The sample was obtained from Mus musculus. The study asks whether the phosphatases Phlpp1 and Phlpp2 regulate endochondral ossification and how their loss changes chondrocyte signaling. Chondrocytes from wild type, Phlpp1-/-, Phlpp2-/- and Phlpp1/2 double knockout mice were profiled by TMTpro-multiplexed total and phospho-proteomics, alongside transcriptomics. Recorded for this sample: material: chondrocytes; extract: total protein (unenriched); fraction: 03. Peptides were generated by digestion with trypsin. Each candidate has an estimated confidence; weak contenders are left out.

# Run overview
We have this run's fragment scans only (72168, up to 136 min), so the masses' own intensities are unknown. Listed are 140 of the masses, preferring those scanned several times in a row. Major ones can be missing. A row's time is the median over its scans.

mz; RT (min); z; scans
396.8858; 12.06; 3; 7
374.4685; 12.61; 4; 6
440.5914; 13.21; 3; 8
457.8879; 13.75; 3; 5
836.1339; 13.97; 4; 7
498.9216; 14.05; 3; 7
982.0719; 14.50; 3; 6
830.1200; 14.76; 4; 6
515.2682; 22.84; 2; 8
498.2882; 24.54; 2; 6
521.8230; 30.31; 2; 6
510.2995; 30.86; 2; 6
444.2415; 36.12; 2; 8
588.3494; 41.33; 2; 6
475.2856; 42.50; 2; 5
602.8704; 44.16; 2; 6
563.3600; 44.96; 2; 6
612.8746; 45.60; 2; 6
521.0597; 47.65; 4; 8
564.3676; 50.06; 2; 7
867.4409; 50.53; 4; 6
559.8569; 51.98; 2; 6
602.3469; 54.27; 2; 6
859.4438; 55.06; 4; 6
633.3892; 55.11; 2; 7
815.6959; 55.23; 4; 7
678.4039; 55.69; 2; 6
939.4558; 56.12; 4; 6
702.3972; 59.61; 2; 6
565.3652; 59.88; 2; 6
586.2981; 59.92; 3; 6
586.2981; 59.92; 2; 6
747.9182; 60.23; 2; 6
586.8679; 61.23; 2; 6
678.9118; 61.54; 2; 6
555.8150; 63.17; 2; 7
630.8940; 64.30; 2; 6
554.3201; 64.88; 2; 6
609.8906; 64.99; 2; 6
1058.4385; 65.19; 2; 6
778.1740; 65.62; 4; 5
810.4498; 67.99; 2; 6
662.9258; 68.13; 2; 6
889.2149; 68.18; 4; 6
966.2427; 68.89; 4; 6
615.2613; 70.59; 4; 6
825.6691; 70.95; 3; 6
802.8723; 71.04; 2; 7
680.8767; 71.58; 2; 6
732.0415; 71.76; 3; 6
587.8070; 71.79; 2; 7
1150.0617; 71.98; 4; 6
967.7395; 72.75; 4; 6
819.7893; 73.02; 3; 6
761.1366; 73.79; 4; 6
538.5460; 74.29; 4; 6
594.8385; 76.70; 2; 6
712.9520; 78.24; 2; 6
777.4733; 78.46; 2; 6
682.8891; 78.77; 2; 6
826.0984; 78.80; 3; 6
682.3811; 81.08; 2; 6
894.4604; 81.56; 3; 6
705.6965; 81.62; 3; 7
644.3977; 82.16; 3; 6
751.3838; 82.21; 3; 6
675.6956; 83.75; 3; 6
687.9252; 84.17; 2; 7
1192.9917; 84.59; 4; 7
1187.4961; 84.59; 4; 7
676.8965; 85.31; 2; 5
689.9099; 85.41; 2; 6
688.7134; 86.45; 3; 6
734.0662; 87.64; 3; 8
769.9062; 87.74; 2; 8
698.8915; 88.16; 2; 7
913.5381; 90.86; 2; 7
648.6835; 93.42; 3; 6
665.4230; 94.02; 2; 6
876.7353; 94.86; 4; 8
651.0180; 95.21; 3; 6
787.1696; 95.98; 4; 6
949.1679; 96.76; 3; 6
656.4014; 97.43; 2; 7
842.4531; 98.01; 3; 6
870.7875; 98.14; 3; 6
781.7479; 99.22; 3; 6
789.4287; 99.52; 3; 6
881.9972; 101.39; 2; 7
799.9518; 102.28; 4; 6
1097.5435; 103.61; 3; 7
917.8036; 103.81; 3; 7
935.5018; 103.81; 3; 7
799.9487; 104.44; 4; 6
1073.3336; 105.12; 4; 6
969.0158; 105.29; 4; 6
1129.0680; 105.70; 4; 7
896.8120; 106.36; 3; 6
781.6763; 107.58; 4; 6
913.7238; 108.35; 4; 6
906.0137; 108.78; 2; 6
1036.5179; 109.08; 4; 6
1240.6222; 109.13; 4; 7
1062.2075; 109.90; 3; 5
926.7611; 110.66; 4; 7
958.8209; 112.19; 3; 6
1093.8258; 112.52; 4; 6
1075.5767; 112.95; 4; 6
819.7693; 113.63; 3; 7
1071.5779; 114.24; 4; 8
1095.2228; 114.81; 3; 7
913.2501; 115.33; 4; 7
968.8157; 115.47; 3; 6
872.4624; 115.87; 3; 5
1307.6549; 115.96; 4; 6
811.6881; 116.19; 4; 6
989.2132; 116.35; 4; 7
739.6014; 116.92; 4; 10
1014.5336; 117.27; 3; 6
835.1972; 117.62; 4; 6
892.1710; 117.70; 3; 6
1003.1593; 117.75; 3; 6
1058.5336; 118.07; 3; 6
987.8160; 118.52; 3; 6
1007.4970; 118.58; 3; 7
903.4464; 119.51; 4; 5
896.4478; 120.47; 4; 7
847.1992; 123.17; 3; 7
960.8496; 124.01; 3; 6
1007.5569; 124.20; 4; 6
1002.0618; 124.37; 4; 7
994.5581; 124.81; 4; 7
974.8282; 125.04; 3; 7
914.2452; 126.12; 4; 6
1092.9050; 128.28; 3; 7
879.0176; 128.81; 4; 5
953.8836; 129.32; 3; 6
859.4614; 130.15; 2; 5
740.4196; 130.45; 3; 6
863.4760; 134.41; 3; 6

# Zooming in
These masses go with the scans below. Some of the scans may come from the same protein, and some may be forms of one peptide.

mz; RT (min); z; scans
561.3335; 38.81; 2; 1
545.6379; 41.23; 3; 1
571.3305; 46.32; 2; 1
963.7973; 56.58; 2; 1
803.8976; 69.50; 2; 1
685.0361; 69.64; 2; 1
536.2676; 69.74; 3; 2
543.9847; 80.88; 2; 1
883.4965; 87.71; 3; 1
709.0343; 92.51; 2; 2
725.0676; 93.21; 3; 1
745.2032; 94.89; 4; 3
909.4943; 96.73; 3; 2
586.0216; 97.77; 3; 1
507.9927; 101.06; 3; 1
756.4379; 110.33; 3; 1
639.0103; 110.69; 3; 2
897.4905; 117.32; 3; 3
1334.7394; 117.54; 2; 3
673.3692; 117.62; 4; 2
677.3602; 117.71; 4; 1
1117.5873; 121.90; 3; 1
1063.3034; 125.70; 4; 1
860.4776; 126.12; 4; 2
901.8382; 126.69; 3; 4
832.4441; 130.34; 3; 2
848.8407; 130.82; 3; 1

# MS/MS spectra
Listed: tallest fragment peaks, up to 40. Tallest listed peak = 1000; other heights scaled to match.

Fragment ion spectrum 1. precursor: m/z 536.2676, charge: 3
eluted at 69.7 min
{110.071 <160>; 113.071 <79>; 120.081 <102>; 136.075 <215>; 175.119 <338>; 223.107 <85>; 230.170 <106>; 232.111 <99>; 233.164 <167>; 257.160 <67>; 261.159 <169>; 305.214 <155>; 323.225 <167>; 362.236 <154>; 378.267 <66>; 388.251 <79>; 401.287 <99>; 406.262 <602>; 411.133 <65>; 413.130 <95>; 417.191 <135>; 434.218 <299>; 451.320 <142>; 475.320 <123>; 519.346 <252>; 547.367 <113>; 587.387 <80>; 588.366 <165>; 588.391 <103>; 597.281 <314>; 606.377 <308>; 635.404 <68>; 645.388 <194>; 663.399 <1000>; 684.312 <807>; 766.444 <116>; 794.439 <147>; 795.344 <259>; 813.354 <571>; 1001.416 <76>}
Top candidate: (tmtpro)-TLSGMESYC(cam)VR
Posterior probability: 0.99
Explained peaks:
y1	175.12
y3	434.22
y4	597.28
y5	684.31
y6	813.35
y8	1001.42
b1	406.26
b2	519.35
b3	606.38
b4	663.40
b5	794.44
y2-NH3	257.16
y3-NH3	417.19
y6-H2O	795.34
b3-H2O	588.37
b4-H2O	645.39
a1	378.27
a4	635.40
a5	766.44
int SYC(cam)	411.13
Imm-Y	136.08
intact tag	305.21

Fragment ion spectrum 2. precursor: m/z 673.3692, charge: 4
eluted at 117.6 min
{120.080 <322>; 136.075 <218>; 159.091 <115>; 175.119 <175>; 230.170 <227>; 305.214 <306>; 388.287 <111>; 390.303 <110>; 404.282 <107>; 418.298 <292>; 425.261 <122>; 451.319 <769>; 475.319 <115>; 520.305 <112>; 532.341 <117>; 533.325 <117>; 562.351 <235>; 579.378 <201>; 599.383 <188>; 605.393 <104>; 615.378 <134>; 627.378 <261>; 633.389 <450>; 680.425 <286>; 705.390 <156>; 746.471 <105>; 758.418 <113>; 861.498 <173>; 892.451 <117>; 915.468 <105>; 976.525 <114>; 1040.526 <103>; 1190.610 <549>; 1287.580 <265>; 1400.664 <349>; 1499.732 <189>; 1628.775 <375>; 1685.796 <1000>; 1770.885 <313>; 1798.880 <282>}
Top candidate: (tmtpro)-LGGTIDDC(cam)ELVEGLVLTQK(tmtpro) and a sodium ion in place of a proton (+21.982 Da), position not fixed by the fragments
Posterior probability: 0.90
Explained peaks:
y1	451.32
y2	579.38
y3	680.43
b1	418.30
b2	475.32
b3	532.34
b4	633.39
b5	746.47
b6	861.50
b7	976.53
b9	1287.58
b10	1400.66
b11	1499.73
b12	1628.78
b13	1685.80
b14	1798.88
y2-NH3	562.35
b4-H2O	615.38
a1	390.30
a4	605.39
a14	1770.89
intact tag	305.21

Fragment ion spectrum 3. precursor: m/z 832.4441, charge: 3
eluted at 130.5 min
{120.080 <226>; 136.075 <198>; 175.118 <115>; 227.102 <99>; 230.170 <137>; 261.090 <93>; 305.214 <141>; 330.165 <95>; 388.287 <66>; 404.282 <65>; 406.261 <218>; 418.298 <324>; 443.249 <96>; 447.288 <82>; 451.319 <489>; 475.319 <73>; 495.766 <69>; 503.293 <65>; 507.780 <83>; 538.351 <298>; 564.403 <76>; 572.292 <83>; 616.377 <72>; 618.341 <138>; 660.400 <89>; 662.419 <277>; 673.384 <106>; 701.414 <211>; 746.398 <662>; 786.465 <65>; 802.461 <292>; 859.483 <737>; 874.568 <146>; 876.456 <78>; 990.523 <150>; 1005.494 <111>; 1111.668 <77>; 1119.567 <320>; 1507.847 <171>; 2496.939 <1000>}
Top candidate: unassigned

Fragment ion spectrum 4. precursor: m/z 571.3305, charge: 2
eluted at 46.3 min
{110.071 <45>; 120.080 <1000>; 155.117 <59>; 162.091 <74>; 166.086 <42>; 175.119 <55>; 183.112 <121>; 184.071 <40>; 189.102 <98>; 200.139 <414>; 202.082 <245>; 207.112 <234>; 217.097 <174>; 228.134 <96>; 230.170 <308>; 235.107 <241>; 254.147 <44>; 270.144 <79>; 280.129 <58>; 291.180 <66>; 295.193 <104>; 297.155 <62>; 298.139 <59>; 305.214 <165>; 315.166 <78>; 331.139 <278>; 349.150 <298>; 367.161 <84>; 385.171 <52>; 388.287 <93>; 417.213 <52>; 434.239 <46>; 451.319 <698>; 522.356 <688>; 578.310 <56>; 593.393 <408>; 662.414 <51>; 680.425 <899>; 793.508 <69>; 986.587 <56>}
Top candidate: FSNISAAK(tmtpro)
Posterior probability: 0.99
Explained peaks:
y1	451.32
y2	522.36
y3	593.39
y4	680.43
y5	793.51
b2	235.11
b3	349.15
y4-H2O	662.41
b2-H2O	217.10
b3-H2O	331.14
a2	207.11
int SN-H2O	184.07
int NI-CO	200.14
int SN	202.08
int NI	228.13
int SNI-H2O	297.16
int SNI	315.17
Imm-F	120.08
intact tag	305.21

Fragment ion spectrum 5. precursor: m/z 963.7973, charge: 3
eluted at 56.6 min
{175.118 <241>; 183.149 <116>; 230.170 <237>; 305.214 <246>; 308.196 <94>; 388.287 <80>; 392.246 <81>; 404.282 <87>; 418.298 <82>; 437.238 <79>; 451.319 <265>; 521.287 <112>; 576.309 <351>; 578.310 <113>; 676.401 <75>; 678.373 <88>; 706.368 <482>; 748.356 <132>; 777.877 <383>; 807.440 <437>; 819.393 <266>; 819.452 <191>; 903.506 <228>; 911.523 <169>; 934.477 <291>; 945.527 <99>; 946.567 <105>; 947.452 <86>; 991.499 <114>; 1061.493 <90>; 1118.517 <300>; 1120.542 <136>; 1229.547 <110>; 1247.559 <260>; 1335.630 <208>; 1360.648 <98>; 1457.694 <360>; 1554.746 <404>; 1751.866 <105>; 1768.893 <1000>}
Top candidate: (tmtpro)-SEGQLN(deam)GETNPPIEGNQAGDTAASAR
Posterior probability: 0.99
Explained peaks:
y1	175.12
y6	576.31
y8	748.36
y9	819.39
y10	947.45
y11	1061.49
y12	1118.52
y13	1247.56
y14	1360.65
y15	1457.69
y16	1554.75
y16^2	777.88
b1	392.25
b2	521.29
b3	578.31
b4	706.37
b5	819.45
b6	934.48
b7	991.50
b8	1120.54
b10	1335.63
y13-H2O	1229.55
a4	678.37
int PPI	308.20
int PPIE	437.24
intact tag	305.21

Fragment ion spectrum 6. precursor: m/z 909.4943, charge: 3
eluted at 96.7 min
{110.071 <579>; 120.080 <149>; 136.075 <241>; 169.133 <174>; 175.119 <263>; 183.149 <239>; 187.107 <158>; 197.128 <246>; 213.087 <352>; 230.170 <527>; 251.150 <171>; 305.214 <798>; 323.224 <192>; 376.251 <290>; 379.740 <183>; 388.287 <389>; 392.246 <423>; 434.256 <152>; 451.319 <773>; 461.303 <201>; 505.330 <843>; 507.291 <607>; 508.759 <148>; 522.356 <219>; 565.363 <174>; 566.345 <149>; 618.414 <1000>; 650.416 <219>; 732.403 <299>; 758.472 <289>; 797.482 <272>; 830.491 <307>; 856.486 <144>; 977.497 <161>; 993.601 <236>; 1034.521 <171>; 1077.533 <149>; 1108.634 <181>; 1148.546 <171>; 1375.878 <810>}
Top candidate: (tmtpro)-AMPQSGTGVSVEAVDPVFQAK(tmtpro)
Posterior probability: 0.99
Explained peaks:
y1	451.32
y2	522.36
y3	650.42
y4	797.48
y6	993.60
y7	1108.63
b1	376.25
b2	507.29
b4	732.40
b7	977.50
b8	1034.52
y2-NH3	505.33
Imm-F	120.08
intact tag	305.21

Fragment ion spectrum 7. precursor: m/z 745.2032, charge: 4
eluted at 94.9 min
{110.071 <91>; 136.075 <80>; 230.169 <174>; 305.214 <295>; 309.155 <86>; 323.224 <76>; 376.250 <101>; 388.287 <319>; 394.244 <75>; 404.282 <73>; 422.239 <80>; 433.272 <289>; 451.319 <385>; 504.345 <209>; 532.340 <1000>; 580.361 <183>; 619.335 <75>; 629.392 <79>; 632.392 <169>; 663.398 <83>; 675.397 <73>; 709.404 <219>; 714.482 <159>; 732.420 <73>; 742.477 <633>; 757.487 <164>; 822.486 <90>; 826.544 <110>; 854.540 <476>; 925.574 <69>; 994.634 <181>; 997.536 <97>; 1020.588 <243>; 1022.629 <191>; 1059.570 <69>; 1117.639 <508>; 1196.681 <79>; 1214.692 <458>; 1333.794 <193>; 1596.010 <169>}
Top candidate: (tmtpro)-AGVPLPPNLK(tmtpro)PAPPPTIEEK(tmtpro)
Posterior probability: 0.99
Explained peaks:
y1	451.32
y2	580.36
y3	709.40
y4	822.49
y6	1020.59
y7	1117.64
y8	1214.69
b1	376.25
b2	433.27
b3	532.34
b4	629.39
b5	742.48
b10	1596.01
y8-H2O	1196.68
a3	504.35
a5	714.48
int PPN	309.16
int LPPN	422.24
int PNLK(tmtpro)	757.49
int PPNLK(tmtpro)	854.54
int PNLK(tmtpro)PA	925.57
intact tag	305.21

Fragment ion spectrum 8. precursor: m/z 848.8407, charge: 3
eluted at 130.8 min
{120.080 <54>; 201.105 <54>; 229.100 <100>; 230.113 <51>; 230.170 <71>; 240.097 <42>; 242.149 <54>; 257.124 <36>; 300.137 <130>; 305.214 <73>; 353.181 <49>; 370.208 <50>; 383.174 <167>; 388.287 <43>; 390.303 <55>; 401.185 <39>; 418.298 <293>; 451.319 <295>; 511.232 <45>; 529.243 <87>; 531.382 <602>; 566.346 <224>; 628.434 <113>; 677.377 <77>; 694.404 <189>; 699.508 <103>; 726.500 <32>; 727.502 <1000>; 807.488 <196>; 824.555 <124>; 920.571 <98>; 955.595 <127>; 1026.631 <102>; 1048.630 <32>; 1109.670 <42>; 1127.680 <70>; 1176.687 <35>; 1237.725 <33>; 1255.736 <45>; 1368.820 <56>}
Top candidate: (tmtpro)-LIPVPMATQIQQLLQDK(tmtpro)
Posterior probability: 0.99
Explained peaks:
y1	451.32
y2	566.35
y3	694.40
y4	807.49
y5	920.57
y6	1048.63
y7	1176.69
b1	418.30
b2	531.38
b3	628.43
b4	727.50
b5	824.56
b6	955.60
b7	1026.63
b8	1127.68
b9	1255.74
b10	1368.82
y3-NH3	677.38
b8-H2O	1109.67
b9-H2O	1237.73
a1	390.30
a4	699.51
int PM-CO	201.11
int PM	229.10
int TQ	230.11
int QI	242.15
int QQ	257.12
int PMA	300.14
int QIQ	370.21
int PMAT	401.19
int PMATQ	529.24
intact tag	305.21

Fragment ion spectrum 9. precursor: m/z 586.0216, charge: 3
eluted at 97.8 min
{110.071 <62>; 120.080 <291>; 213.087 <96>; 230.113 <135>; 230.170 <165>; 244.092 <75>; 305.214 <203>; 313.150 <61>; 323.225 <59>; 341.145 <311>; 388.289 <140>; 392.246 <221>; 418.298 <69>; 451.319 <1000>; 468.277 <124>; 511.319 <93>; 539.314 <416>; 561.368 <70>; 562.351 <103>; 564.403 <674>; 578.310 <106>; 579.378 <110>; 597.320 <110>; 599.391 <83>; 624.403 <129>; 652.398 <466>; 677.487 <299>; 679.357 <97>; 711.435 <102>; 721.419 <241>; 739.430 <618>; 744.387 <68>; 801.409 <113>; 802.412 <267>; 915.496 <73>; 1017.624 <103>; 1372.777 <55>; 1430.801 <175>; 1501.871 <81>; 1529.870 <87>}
Top candidate: (tmtpro)-SFLSPN(deam)QILK(tmtpro)
Posterior probability: 0.90
Close rivals: (tmtpro)-SFLSPNQ(deam)ILK(tmtpro) (0.05)
Explained peaks for the leading candidate:
y1	451.32
y2	564.40
y3	677.49
y6	1017.62
b1	392.25
b2	539.31
b3	652.40
b4	739.43
b4-H2O	721.42
a2	511.32
a3	624.40
a4	711.44
int PN(deam)	213.09
int N(deam)Q	244.09
int PN(deam)Q	341.15
Imm-F	120.08
intact tag	305.21

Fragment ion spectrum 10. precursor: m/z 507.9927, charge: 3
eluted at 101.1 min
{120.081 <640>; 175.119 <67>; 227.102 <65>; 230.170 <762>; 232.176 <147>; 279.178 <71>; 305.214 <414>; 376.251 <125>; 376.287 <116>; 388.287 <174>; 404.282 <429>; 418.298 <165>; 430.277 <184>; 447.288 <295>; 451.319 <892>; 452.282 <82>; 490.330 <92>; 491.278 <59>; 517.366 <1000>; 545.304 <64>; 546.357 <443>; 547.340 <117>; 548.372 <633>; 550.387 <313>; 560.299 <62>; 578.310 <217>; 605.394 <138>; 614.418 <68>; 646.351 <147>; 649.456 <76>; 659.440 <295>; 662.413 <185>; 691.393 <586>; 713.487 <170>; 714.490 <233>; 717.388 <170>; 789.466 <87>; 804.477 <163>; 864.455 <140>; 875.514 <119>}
Top candidate: (tmtpro)-VLPVFGGPK(tmtpro)
Posterior probability: 0.99
Explained peaks:
y1	451.32
y2	548.37
y3	605.39
y4	662.41
b1	404.28
b2	517.37
b3	614.42
b4	713.49
a1	376.29
Imm-F	120.08
intact tag	305.21

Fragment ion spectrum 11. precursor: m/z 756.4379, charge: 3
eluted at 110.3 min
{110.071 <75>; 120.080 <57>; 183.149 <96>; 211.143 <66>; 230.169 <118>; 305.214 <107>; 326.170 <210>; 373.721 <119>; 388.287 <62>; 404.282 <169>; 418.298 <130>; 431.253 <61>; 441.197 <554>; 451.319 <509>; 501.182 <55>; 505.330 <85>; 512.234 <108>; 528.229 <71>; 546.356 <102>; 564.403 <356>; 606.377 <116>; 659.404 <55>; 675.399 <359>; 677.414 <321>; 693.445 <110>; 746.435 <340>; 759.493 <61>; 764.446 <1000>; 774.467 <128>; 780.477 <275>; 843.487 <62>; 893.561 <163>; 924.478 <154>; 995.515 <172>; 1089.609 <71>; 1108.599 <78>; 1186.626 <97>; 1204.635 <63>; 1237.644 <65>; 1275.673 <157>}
Top candidate: (tmtpro)-VTTASPLDDAVLSELK(tmtpro)
Posterior probability: 0.99
Explained peaks:
y1	451.32
y2	564.40
y3	693.45
y4	780.48
y5	893.56
b1	404.28
b2	505.33
b3	606.38
b4	677.41
b5	764.45
b8	1089.61
b9	1204.64
b10	1275.67
b4-H2O	659.40
b5-H2O	746.44
b6-H2O	843.49
b9-H2O	1186.63
int PL-CO	183.15
int PL	211.14
int PLD	326.17
int PLDD	441.20
int PLDDA	512.23
intact tag	305.21

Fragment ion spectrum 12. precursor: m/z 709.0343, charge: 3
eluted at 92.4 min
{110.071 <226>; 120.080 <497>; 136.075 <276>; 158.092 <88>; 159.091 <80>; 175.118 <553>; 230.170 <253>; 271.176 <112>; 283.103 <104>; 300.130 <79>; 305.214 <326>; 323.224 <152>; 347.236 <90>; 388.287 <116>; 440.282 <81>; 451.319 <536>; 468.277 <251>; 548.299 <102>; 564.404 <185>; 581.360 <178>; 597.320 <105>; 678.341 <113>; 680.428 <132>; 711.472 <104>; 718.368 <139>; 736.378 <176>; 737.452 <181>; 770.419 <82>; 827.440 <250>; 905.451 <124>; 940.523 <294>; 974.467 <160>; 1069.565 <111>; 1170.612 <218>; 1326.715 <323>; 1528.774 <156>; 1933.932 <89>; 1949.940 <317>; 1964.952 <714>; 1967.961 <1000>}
Top candidate: (tmtpro)-YESDRTELGFTSFIR
Posterior probability: 0.99
Explained peaks:
y1	175.12
y6	770.42
y7	827.44
y8	940.52
y9	1069.57
y10	1170.61
y11	1326.72
y13	1528.77
b1	468.28
b2	597.32
b9^2	678.34
y1-NH3	158.09
y2-NH3	271.18
b14-NH3	1933.93
a1	440.28
Imm-F	120.08
Imm-Y	136.08
intact tag	305.21

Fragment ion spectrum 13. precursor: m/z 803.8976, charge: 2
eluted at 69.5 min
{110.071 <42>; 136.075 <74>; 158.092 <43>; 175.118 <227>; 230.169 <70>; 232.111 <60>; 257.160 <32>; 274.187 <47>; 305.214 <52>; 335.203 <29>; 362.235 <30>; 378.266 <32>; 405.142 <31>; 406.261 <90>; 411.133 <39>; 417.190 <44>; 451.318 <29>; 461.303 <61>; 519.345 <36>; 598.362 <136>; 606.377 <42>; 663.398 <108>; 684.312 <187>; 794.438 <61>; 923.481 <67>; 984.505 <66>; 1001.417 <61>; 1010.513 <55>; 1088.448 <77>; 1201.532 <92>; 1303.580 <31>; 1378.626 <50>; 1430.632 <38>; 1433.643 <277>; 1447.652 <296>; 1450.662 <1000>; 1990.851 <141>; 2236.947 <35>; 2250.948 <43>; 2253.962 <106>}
Same neutral mass as scan 1, in a different charge state and at about the same time. Shared peaks include that scan's b1, b2, b3, b4, b5, y1, y5 and y8.
Top candidate: (tmtpro)-TLSGMESYC(cam)VR
Posterior probability: 0.99
Explained peaks:
y1	175.12
y2	274.19
y5	684.31
y8	1001.42
y9	1088.45
y10	1201.53
b1	406.26
b2	519.35
b3	606.38
b4	663.40
b5	794.44
b6	923.48
b7	1010.51
y1-NH3	158.09
y2-NH3	257.16
y3-NH3	417.19
a1	378.27
int SGME	405.14
int SYC(cam)	411.13
Imm-Y	136.08
intact tag	305.21

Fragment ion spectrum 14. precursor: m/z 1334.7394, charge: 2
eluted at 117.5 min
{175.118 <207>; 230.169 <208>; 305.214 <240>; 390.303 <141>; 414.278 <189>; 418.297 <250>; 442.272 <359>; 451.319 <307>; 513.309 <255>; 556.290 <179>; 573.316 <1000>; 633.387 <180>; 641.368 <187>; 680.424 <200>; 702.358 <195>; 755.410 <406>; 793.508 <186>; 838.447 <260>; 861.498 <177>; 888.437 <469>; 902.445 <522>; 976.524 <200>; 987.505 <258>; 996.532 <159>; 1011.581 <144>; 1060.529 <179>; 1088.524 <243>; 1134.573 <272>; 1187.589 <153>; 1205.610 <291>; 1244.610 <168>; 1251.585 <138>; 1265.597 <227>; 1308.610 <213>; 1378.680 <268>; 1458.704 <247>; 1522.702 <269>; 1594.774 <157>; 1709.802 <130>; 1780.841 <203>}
Relative to scan 2, the neutral mass is about 21.98 Da lighter. Recurring here: scan 2's b1, b4, b6, b7, y1 and y3. Shifted by that mass: scan 2's b9 to 1265.60, b10 to 1378.68.
Top candidate: (tmtpro)-LGGTIDDC(cam)ELVEGLVLTQK(tmtpro)
Posterior probability: 0.99
Explained peaks:
y1	451.32
y3	680.42
y4	793.51
b1	418.30
b4	633.39
b6	861.50
b7	976.52
b9	1265.60
b10	1378.68
a1	390.30
intact tag	305.21

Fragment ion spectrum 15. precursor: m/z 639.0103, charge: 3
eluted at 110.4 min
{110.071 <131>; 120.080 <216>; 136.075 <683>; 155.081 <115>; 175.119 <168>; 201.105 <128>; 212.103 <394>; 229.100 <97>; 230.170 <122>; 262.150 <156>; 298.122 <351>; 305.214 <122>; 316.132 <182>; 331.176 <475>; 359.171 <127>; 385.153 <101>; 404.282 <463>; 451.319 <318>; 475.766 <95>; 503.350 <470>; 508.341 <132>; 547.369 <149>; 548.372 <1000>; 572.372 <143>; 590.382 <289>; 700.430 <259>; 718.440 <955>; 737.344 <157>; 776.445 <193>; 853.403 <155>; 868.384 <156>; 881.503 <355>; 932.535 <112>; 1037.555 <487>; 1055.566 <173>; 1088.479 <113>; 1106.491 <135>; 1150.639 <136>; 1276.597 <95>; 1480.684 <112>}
Top candidate: (tmtpro)-VVSQYSSLLSPMSVN
Posterior probability: 0.90
Explained peaks:
b1	404.28
b2	503.35
b3	590.38
b4	718.44
b5	881.50
b7	1055.57
b3-H2O	572.37
b4-H2O	700.43
b7-H2O	1037.56
b8-H2O	1150.64
int PM-CO	201.11
int PM	229.10
int SPM-H2O	298.12
int SPM	316.13
Imm-Y	136.08
intact tag	305.21

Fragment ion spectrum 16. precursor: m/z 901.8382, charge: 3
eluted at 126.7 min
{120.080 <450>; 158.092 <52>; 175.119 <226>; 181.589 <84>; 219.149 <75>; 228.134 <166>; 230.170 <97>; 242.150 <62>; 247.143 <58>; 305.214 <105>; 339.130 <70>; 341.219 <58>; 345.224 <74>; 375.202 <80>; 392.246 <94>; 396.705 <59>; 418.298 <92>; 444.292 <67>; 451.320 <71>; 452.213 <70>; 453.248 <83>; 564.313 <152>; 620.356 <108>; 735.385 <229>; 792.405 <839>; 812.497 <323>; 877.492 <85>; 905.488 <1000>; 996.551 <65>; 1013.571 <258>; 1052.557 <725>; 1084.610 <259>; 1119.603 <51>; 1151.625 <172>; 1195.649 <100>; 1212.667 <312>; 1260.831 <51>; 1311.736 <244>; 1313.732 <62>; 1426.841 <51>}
Top candidate: (tmtpro)-SIDN(deam)GIFVQLVQANSPASLVGLR
Posterior probability: 0.99
Explained peaks:
y1	175.12
y3	345.22
y4	444.29
y8	812.50
y10	1013.57
y11	1084.61
y12	1212.67
y13	1311.74
b1	392.25
b3	620.36
b4	735.39
b5	792.41
b6	905.49
b7	1052.56
b8	1151.63
y1-NH3	158.09
y10-NH3	996.55
y12-NH3	1195.65
a6	877.49
int FV-CO	219.15
int VQ	228.13
int QL	242.15
int FV	247.14
int VQL	341.22
int FVQ	375.20
Imm-F	120.08
intact tag	305.21

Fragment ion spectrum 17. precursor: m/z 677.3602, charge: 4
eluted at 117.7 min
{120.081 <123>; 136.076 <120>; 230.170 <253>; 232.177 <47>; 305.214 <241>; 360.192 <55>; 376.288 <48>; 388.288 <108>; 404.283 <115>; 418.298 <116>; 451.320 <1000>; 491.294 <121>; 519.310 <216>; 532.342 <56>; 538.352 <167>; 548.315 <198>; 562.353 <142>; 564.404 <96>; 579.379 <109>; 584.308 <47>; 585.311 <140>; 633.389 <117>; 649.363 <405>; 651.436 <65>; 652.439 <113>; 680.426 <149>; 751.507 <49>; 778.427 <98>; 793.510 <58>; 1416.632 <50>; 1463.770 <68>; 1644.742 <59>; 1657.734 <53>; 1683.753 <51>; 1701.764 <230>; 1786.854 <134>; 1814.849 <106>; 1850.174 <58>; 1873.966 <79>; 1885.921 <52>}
Against scan 14, this peptide measures about 37.95 Da heavier. Shared peaks include that scan's b1, b4, y1, y3 and y4. Shifted by that mass: that scan's b10 to 1416.63.
Top candidate: (tmtpro)-LGGTIDDC(cam)ELVEGLVLTQK(tmtpro) with a calcium ion in place of two protons (+37.947 Da) (unlocalised)
Posterior probability: 0.90
Explained peaks:
y1	451.32
y2	579.38
y3	680.43
y4	793.51
b1	418.30
b3	532.34
b4	633.39
b10	1416.63
b12	1644.74
b13	1701.76
b14	1814.85
y2-NH3	562.35
b13-H2O	1683.75
a14	1786.85
intact tag	305.21

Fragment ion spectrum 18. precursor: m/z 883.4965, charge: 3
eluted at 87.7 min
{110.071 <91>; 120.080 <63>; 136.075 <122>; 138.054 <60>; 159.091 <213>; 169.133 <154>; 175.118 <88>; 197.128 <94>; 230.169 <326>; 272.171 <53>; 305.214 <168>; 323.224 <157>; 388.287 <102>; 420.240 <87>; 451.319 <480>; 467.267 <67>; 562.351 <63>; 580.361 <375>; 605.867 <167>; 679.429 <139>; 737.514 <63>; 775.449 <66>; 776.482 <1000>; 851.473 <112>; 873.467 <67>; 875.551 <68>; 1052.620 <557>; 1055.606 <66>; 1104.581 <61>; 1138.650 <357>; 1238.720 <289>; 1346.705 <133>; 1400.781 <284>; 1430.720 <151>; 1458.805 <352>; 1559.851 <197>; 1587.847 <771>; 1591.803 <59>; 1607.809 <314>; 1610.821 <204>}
Top candidate: (tmtpro)-K(tmtpro)EADSVYGEWVPVEK(tmtpro)
Posterior probability: 0.99
Explained peaks:
y1	451.32
y2	580.36
y3	679.43
y4	776.48
y5	875.55
b1	737.51
b4	1052.62
b6	1238.72
b8	1458.81
b9	1587.85
y2-H2O	562.35
a9	1559.85
int VP-CO	169.13
int VP	197.13
Imm-Y	136.08
Imm-W	159.09
intact tag	305.21

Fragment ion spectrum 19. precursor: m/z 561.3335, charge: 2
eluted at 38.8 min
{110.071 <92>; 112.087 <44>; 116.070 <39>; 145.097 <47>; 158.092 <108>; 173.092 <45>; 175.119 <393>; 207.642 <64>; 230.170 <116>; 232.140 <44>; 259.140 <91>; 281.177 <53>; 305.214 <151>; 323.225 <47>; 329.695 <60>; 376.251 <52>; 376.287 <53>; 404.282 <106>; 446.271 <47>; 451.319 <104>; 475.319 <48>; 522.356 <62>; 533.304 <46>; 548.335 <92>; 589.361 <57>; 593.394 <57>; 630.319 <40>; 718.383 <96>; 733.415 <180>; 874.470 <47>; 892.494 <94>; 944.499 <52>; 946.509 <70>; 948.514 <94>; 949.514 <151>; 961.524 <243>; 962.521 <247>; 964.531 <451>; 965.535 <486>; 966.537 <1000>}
Top candidate: (tmtpro)-VANSGITR
Posterior probability: 0.99
Explained peaks:
y1	175.12
y4	446.27
y5	533.30
y7	718.38
b1	404.28
b2	475.32
b3	589.36
b5	733.42
y1-NH3	158.09
y2-NH3	259.14
y6-NH3	630.32
a1	376.29
Imm-R-NH3	112.09
intact tag	305.21

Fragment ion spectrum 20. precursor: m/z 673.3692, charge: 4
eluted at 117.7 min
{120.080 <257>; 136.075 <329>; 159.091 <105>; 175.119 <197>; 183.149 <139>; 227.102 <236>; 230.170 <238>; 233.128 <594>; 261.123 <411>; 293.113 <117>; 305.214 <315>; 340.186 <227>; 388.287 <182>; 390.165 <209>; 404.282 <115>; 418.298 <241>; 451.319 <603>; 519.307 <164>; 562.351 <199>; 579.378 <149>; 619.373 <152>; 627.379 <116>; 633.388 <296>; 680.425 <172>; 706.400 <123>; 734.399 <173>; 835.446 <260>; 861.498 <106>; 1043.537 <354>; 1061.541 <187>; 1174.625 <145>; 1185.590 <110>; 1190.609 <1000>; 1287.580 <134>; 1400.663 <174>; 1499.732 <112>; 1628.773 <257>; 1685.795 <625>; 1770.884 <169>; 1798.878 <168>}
Same precursor as scan 2 and at about the same time. Shared peaks include scan 2's b10, b11, b12, b13, b14, y1, y2 and y3.
Top candidate: (tmtpro)-LGGTIDDC(cam)ELVEGLVLTQK(tmtpro) with a sodium ion in place of a proton (+21.982 Da); the site is not settled
Posterior probability: 0.90
Explained peaks:
y1	451.32
y2	579.38
y3	680.43
b1	418.30
b4	633.39
b6	861.50
b9	1287.58
b10	1400.66
b11	1499.73
b12	1628.77
b13	1685.80
b14	1798.88
y2-NH3	562.35
a14	1770.88
intact tag	305.21

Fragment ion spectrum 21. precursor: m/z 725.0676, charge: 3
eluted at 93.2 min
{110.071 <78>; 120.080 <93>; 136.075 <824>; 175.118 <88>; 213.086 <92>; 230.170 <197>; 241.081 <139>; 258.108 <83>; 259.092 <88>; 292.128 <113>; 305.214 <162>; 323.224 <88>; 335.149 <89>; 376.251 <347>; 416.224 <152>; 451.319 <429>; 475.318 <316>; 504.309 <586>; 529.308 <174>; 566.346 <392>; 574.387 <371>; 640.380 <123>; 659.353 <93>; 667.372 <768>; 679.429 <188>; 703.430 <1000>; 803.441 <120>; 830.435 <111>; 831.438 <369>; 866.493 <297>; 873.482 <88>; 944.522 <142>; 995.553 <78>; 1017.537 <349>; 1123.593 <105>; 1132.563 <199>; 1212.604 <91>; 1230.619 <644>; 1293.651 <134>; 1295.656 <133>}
Top candidate: (tmtpro)-AVVEYQEEELLDK(tmtpro)
Posterior probability: 0.99
Explained peaks:
y1	451.32
y2	566.35
y3	679.43
b1	376.25
b2	475.32
b3	574.39
b4	703.43
b5	866.49
b7	1123.59
int EE-H2O	241.08
int QE	258.11
int EE	259.09
int YQ	292.13
Imm-Y	136.08
intact tag	305.21

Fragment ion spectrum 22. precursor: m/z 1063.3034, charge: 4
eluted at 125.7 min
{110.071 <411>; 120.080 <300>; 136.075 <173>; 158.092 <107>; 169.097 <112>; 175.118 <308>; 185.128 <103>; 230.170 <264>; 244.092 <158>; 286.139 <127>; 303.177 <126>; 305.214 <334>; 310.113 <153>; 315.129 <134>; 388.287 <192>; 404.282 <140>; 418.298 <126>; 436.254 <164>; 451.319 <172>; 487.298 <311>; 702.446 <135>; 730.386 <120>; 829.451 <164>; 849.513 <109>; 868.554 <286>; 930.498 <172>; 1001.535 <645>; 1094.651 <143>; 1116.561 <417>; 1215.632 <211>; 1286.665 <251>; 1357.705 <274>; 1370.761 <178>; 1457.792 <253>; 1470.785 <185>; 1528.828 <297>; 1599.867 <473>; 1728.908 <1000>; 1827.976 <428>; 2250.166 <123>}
Top candidate: (tmtpro)-MK(tmtpro)PEFESAAEVLHGDAESSGVLAAVDATVNEALAGR
Posterior probability: 0.99
Explained peaks:
y1	175.12
y3	303.18
y5	487.30
y7	730.39
y8	829.45
y9	930.50
y10	1001.54
y11	1116.56
y12	1215.63
y13	1286.67
y14	1357.71
y15	1470.79
b1	436.25
b2	868.55
b4	1094.65
b6	1370.76
b7	1457.79
b8	1528.83
b9	1599.87
b10	1728.91
b11	1827.98
b15	2250.17
y1-NH3	158.09
int LA	185.13
int NE	244.09
int AVD	286.14
int HGD	310.11
int NEA	315.13
Imm-H	110.07
Imm-F	120.08
intact tag	305.21

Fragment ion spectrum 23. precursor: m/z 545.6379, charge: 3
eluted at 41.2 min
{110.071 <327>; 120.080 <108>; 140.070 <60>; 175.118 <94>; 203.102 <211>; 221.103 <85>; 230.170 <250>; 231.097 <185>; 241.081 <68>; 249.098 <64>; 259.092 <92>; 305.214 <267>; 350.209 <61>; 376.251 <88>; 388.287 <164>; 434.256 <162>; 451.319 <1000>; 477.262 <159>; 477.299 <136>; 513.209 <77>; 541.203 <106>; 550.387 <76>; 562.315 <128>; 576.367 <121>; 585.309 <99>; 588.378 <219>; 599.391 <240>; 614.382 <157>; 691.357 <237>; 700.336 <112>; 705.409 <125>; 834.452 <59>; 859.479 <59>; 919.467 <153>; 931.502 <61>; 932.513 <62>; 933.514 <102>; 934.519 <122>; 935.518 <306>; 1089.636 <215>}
Top candidate: (tmtpro)-EQELDQHK(tmtpro)
Posterior probability: 0.99
Explained peaks:
y1	451.32
y2	588.38
b1	434.26
b2	562.32
b3	691.36
b5	919.47
y3-NH3^2	350.21
Imm-H	110.07
intact tag	305.21

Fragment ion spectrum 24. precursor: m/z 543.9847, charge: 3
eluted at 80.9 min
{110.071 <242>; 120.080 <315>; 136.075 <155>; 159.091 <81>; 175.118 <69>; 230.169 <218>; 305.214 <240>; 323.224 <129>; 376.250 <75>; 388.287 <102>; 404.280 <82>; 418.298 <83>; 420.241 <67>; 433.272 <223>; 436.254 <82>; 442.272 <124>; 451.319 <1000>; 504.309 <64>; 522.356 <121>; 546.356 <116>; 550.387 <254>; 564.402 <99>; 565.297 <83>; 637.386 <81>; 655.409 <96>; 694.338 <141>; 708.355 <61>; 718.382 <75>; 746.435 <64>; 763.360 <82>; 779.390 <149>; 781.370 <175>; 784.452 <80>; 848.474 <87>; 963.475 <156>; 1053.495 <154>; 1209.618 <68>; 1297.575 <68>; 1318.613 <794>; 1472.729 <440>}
Top candidate: (tmtpro)-MEESLSVVK(tmtpro)
Posterior probability: 0.99
Explained peaks:
y1	451.32
y2	550.39
b1	436.25
b2	565.30
b3	694.34
b4	781.37
b4-H2O	763.36
b6-H2O	963.48
intact tag	305.21

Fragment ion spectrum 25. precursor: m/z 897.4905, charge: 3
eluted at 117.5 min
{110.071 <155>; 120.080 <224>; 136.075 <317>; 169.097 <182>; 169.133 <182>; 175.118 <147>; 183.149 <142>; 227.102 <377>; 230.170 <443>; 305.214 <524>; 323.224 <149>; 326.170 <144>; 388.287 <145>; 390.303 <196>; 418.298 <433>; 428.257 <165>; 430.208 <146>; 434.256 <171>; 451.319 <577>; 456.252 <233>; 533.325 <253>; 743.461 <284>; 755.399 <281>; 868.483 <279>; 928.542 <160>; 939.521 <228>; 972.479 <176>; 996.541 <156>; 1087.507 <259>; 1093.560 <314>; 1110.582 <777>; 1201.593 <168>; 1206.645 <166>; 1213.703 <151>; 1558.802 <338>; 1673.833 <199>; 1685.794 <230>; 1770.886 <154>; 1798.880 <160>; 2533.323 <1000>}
Top candidate: (tmtpro)-LGGTIDDC(cam)ELVEGLVLTQK(tmtpro) plus a sodium ion in place of a proton (+21.982 Da), site not determined
Posterior probability: 0.40
Close rivals: something else (0.60)
Explained peaks:
y1	451.32
y8	1213.70
b1	418.30
b13	1685.79
b14	1798.88
a1	390.30
a14	1770.89
intact tag	305.21

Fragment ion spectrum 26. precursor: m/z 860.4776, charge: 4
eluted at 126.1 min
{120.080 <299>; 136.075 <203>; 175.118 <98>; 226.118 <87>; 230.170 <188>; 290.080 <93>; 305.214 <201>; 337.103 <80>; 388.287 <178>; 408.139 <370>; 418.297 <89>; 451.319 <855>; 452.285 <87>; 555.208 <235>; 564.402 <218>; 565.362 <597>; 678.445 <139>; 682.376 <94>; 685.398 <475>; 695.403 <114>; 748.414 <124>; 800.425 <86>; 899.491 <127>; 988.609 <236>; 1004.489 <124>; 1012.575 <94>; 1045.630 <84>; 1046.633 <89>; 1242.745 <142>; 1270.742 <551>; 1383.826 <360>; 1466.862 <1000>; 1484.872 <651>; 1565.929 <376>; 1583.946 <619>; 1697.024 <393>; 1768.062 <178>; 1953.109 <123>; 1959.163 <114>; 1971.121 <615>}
Top candidate: (tmtpro)-RLDSIVGPQLTVLASDIC(cam)EQFNINK(tmtpro)
Posterior probability: 0.90
Explained peaks:
y1	451.32
y2	565.36
y3	678.45
b6	988.61
b7	1045.63
b9	1270.74
b10	1383.83
b11	1484.87
b12	1583.95
b13	1697.02
b14	1768.06
b11-H2O	1466.86
b12-H2O	1565.93
b16-NH3	1953.11
a9	1242.75
int PQ	226.12
int C(cam)E	290.08
Imm-F	120.08
intact tag	305.21
b7+i	1046.63

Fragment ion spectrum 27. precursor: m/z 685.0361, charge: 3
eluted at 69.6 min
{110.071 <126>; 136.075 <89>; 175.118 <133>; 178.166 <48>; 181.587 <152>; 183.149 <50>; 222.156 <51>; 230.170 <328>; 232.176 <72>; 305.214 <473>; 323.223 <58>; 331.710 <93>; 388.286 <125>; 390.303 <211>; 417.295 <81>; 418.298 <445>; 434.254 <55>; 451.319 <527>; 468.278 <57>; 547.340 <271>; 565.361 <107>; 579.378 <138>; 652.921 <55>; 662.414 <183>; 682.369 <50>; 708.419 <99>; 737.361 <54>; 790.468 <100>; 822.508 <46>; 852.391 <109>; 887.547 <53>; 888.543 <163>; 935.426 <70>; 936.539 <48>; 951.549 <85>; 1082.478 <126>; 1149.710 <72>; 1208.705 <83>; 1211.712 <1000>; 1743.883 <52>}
Top candidate: (tmtpro)-ESSEDTEVPLPNK(tmtpro)
Posterior probability: 0.99
Explained peaks:
y1	451.32
y2	565.36
y3	662.41
y3^2	331.71
b1	434.25
b4	737.36
b5	852.39
b7	1082.48
b6-H2O	935.43
intact tag	305.21

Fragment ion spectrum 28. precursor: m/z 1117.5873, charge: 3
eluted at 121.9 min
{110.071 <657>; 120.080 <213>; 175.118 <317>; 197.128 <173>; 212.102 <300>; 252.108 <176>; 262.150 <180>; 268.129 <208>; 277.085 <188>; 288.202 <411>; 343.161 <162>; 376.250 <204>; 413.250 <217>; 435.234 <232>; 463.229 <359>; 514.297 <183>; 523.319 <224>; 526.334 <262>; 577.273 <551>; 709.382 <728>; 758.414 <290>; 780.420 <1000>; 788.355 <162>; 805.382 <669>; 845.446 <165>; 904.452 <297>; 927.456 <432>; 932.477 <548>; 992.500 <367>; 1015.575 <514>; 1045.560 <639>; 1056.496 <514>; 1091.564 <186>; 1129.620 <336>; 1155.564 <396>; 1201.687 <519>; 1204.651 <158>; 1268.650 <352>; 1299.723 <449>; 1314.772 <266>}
Top candidate: (tmtpro)-AFADAM(ox)EVIPSTLAENAGLNPISTVTELR
Posterior probability: 0.90
Explained peaks:
y1	175.12
y2	288.20
y9	1015.58
y10	1129.62
y12	1299.72
y28^3	992.50
b1	376.25
b2	523.32
b4	709.38
b5	780.42
b6	927.46
b7	1056.50
b8	1155.56
b9	1268.65
b8-CH4SO	1091.56
b9-CH4SO	1204.65
int NP	212.10
int M(ox)E	277.09
Imm-F	120.08

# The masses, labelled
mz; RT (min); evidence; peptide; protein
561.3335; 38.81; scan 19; (tmtpro)-VANSGITR; Cct4
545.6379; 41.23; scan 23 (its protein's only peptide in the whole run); (tmtpro)-EQELDQHK(tmtpro); E2f4 (rests on one peptide)
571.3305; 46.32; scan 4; FSNISAAK(tmtpro); Cct4
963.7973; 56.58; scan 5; (tmtpro)-SEGQLN(deam)GETNPPIEGNQAGDTAASAR; Son
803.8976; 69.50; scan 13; (tmtpro)-TLSGMESYC(cam)VR; Cct4
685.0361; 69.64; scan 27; (tmtpro)-ESSEDTEVPLPNK(tmtpro); Son
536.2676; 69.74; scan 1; (tmtpro)-TLSGMESYC(cam)VR; Cct4
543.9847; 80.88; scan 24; (tmtpro)-MEESLSVVK(tmtpro); Ccz1
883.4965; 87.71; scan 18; (tmtpro)-K(tmtpro)EADSVYGEWVPVEK(tmtpro); Son
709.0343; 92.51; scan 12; (tmtpro)-YESDRTELGFTSFIR; Pdia5
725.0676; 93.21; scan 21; (tmtpro)-AVVEYQEEELLDK(tmtpro); Ccz1
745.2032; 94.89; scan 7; (tmtpro)-AGVPLPPNLK(tmtpro)PAPPPTIEEK(tmtpro); Son
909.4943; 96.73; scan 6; (tmtpro)-AMPQSGTGVSVEAVDPVFQAK(tmtpro); Psmd14
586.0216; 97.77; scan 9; (tmtpro)-SFLSPN(deam)QILK(tmtpro) (site uncertain); Atp5po
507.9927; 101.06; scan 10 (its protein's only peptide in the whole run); (tmtpro)-VLPVFGGPK(tmtpro); Scaf8 (rests on one peptide)
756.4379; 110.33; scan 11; (tmtpro)-VTTASPLDDAVLSELK(tmtpro); Atp5po
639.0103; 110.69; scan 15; (tmtpro)-VVSQYSSLLSPMSVN; Cct4
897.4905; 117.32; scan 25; (tmtpro)-LGGTIDDC(cam)ELVEGLVLTQK(tmtpro), carrying a sodium ion in place of a proton (+21.982 Da) at an undetermined site (only a guess); Cct4, if the peptide is right
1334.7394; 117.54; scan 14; (tmtpro)-LGGTIDDC(cam)ELVEGLVLTQK(tmtpro); Cct4
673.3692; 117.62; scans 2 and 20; (tmtpro)-LGGTIDDC(cam)ELVEGLVLTQK(tmtpro) and a sodium ion in place of a proton (+21.982 Da), position not fixed by the fragments; Cct4
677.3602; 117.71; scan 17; (tmtpro)-LGGTIDDC(cam)ELVEGLVLTQK(tmtpro) with a calcium ion in place of two protons (+37.947 Da) (unlocalised); Cct4
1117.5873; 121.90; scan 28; (tmtpro)-AFADAM(ox)EVIPSTLAENAGLNPISTVTELR; Cct4
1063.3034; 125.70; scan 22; (tmtpro)-MK(tmtpro)PEFESAAEVLHGDAESSGVLAAVDATVNEALAGR; Pdia5
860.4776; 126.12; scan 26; (tmtpro)-RLDSIVGPQLTVLASDIC(cam)EQFNINK(tmtpro); Ccz1
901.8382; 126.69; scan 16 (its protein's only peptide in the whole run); (tmtpro)-SIDN(deam)GIFVQLVQANSPASLVGLR; Sdcbp (rests on one peptide)
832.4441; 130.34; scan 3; no label; -
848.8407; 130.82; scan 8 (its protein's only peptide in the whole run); (tmtpro)-LIPVPMATQIQQLLQDK(tmtpro); Vps39 (rests on one peptide)

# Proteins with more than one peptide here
- Scans 1, 2, 4, 13, 14, 15, 17, 19, 20 and 28: 6 peptides of T-complex protein 1 subunit delta (Cct4, P80315). These scans cover residues 35-42, 175-189, 214-240 and 442-481 of its 539 residues. Scan 25 may belong here too.
- Scans 5, 7, 18 and 27: 4 peptides of Protein SON (Son, Q9QX47). These scans cover residues 29-54, 1726-1738, 2091-2110 and 2204-2218 of its 2444 residues.
- Scans 9 and 11: 2 peptides of ATP synthase peripheral stalk subunit OSCP, mitochondrial (Atp5po, Q9DB20). These scans cover residues 143-158 and 163-172 of its 213 residues.
- Scans 12 and 22: 2 peptides of Protein disulfide-isomerase A5 (Pdia5, Q921X9). These scans cover residues 309-344 and 486-500 of its 517 residues.
- Scans 21, 24 and 26: 3 peptides of Vacuolar fusion protein CCZ1 homolog (Ccz1, Q8C1Y8). These scans cover residues 118-130, 211-219 and 339-363 of its 480 residues.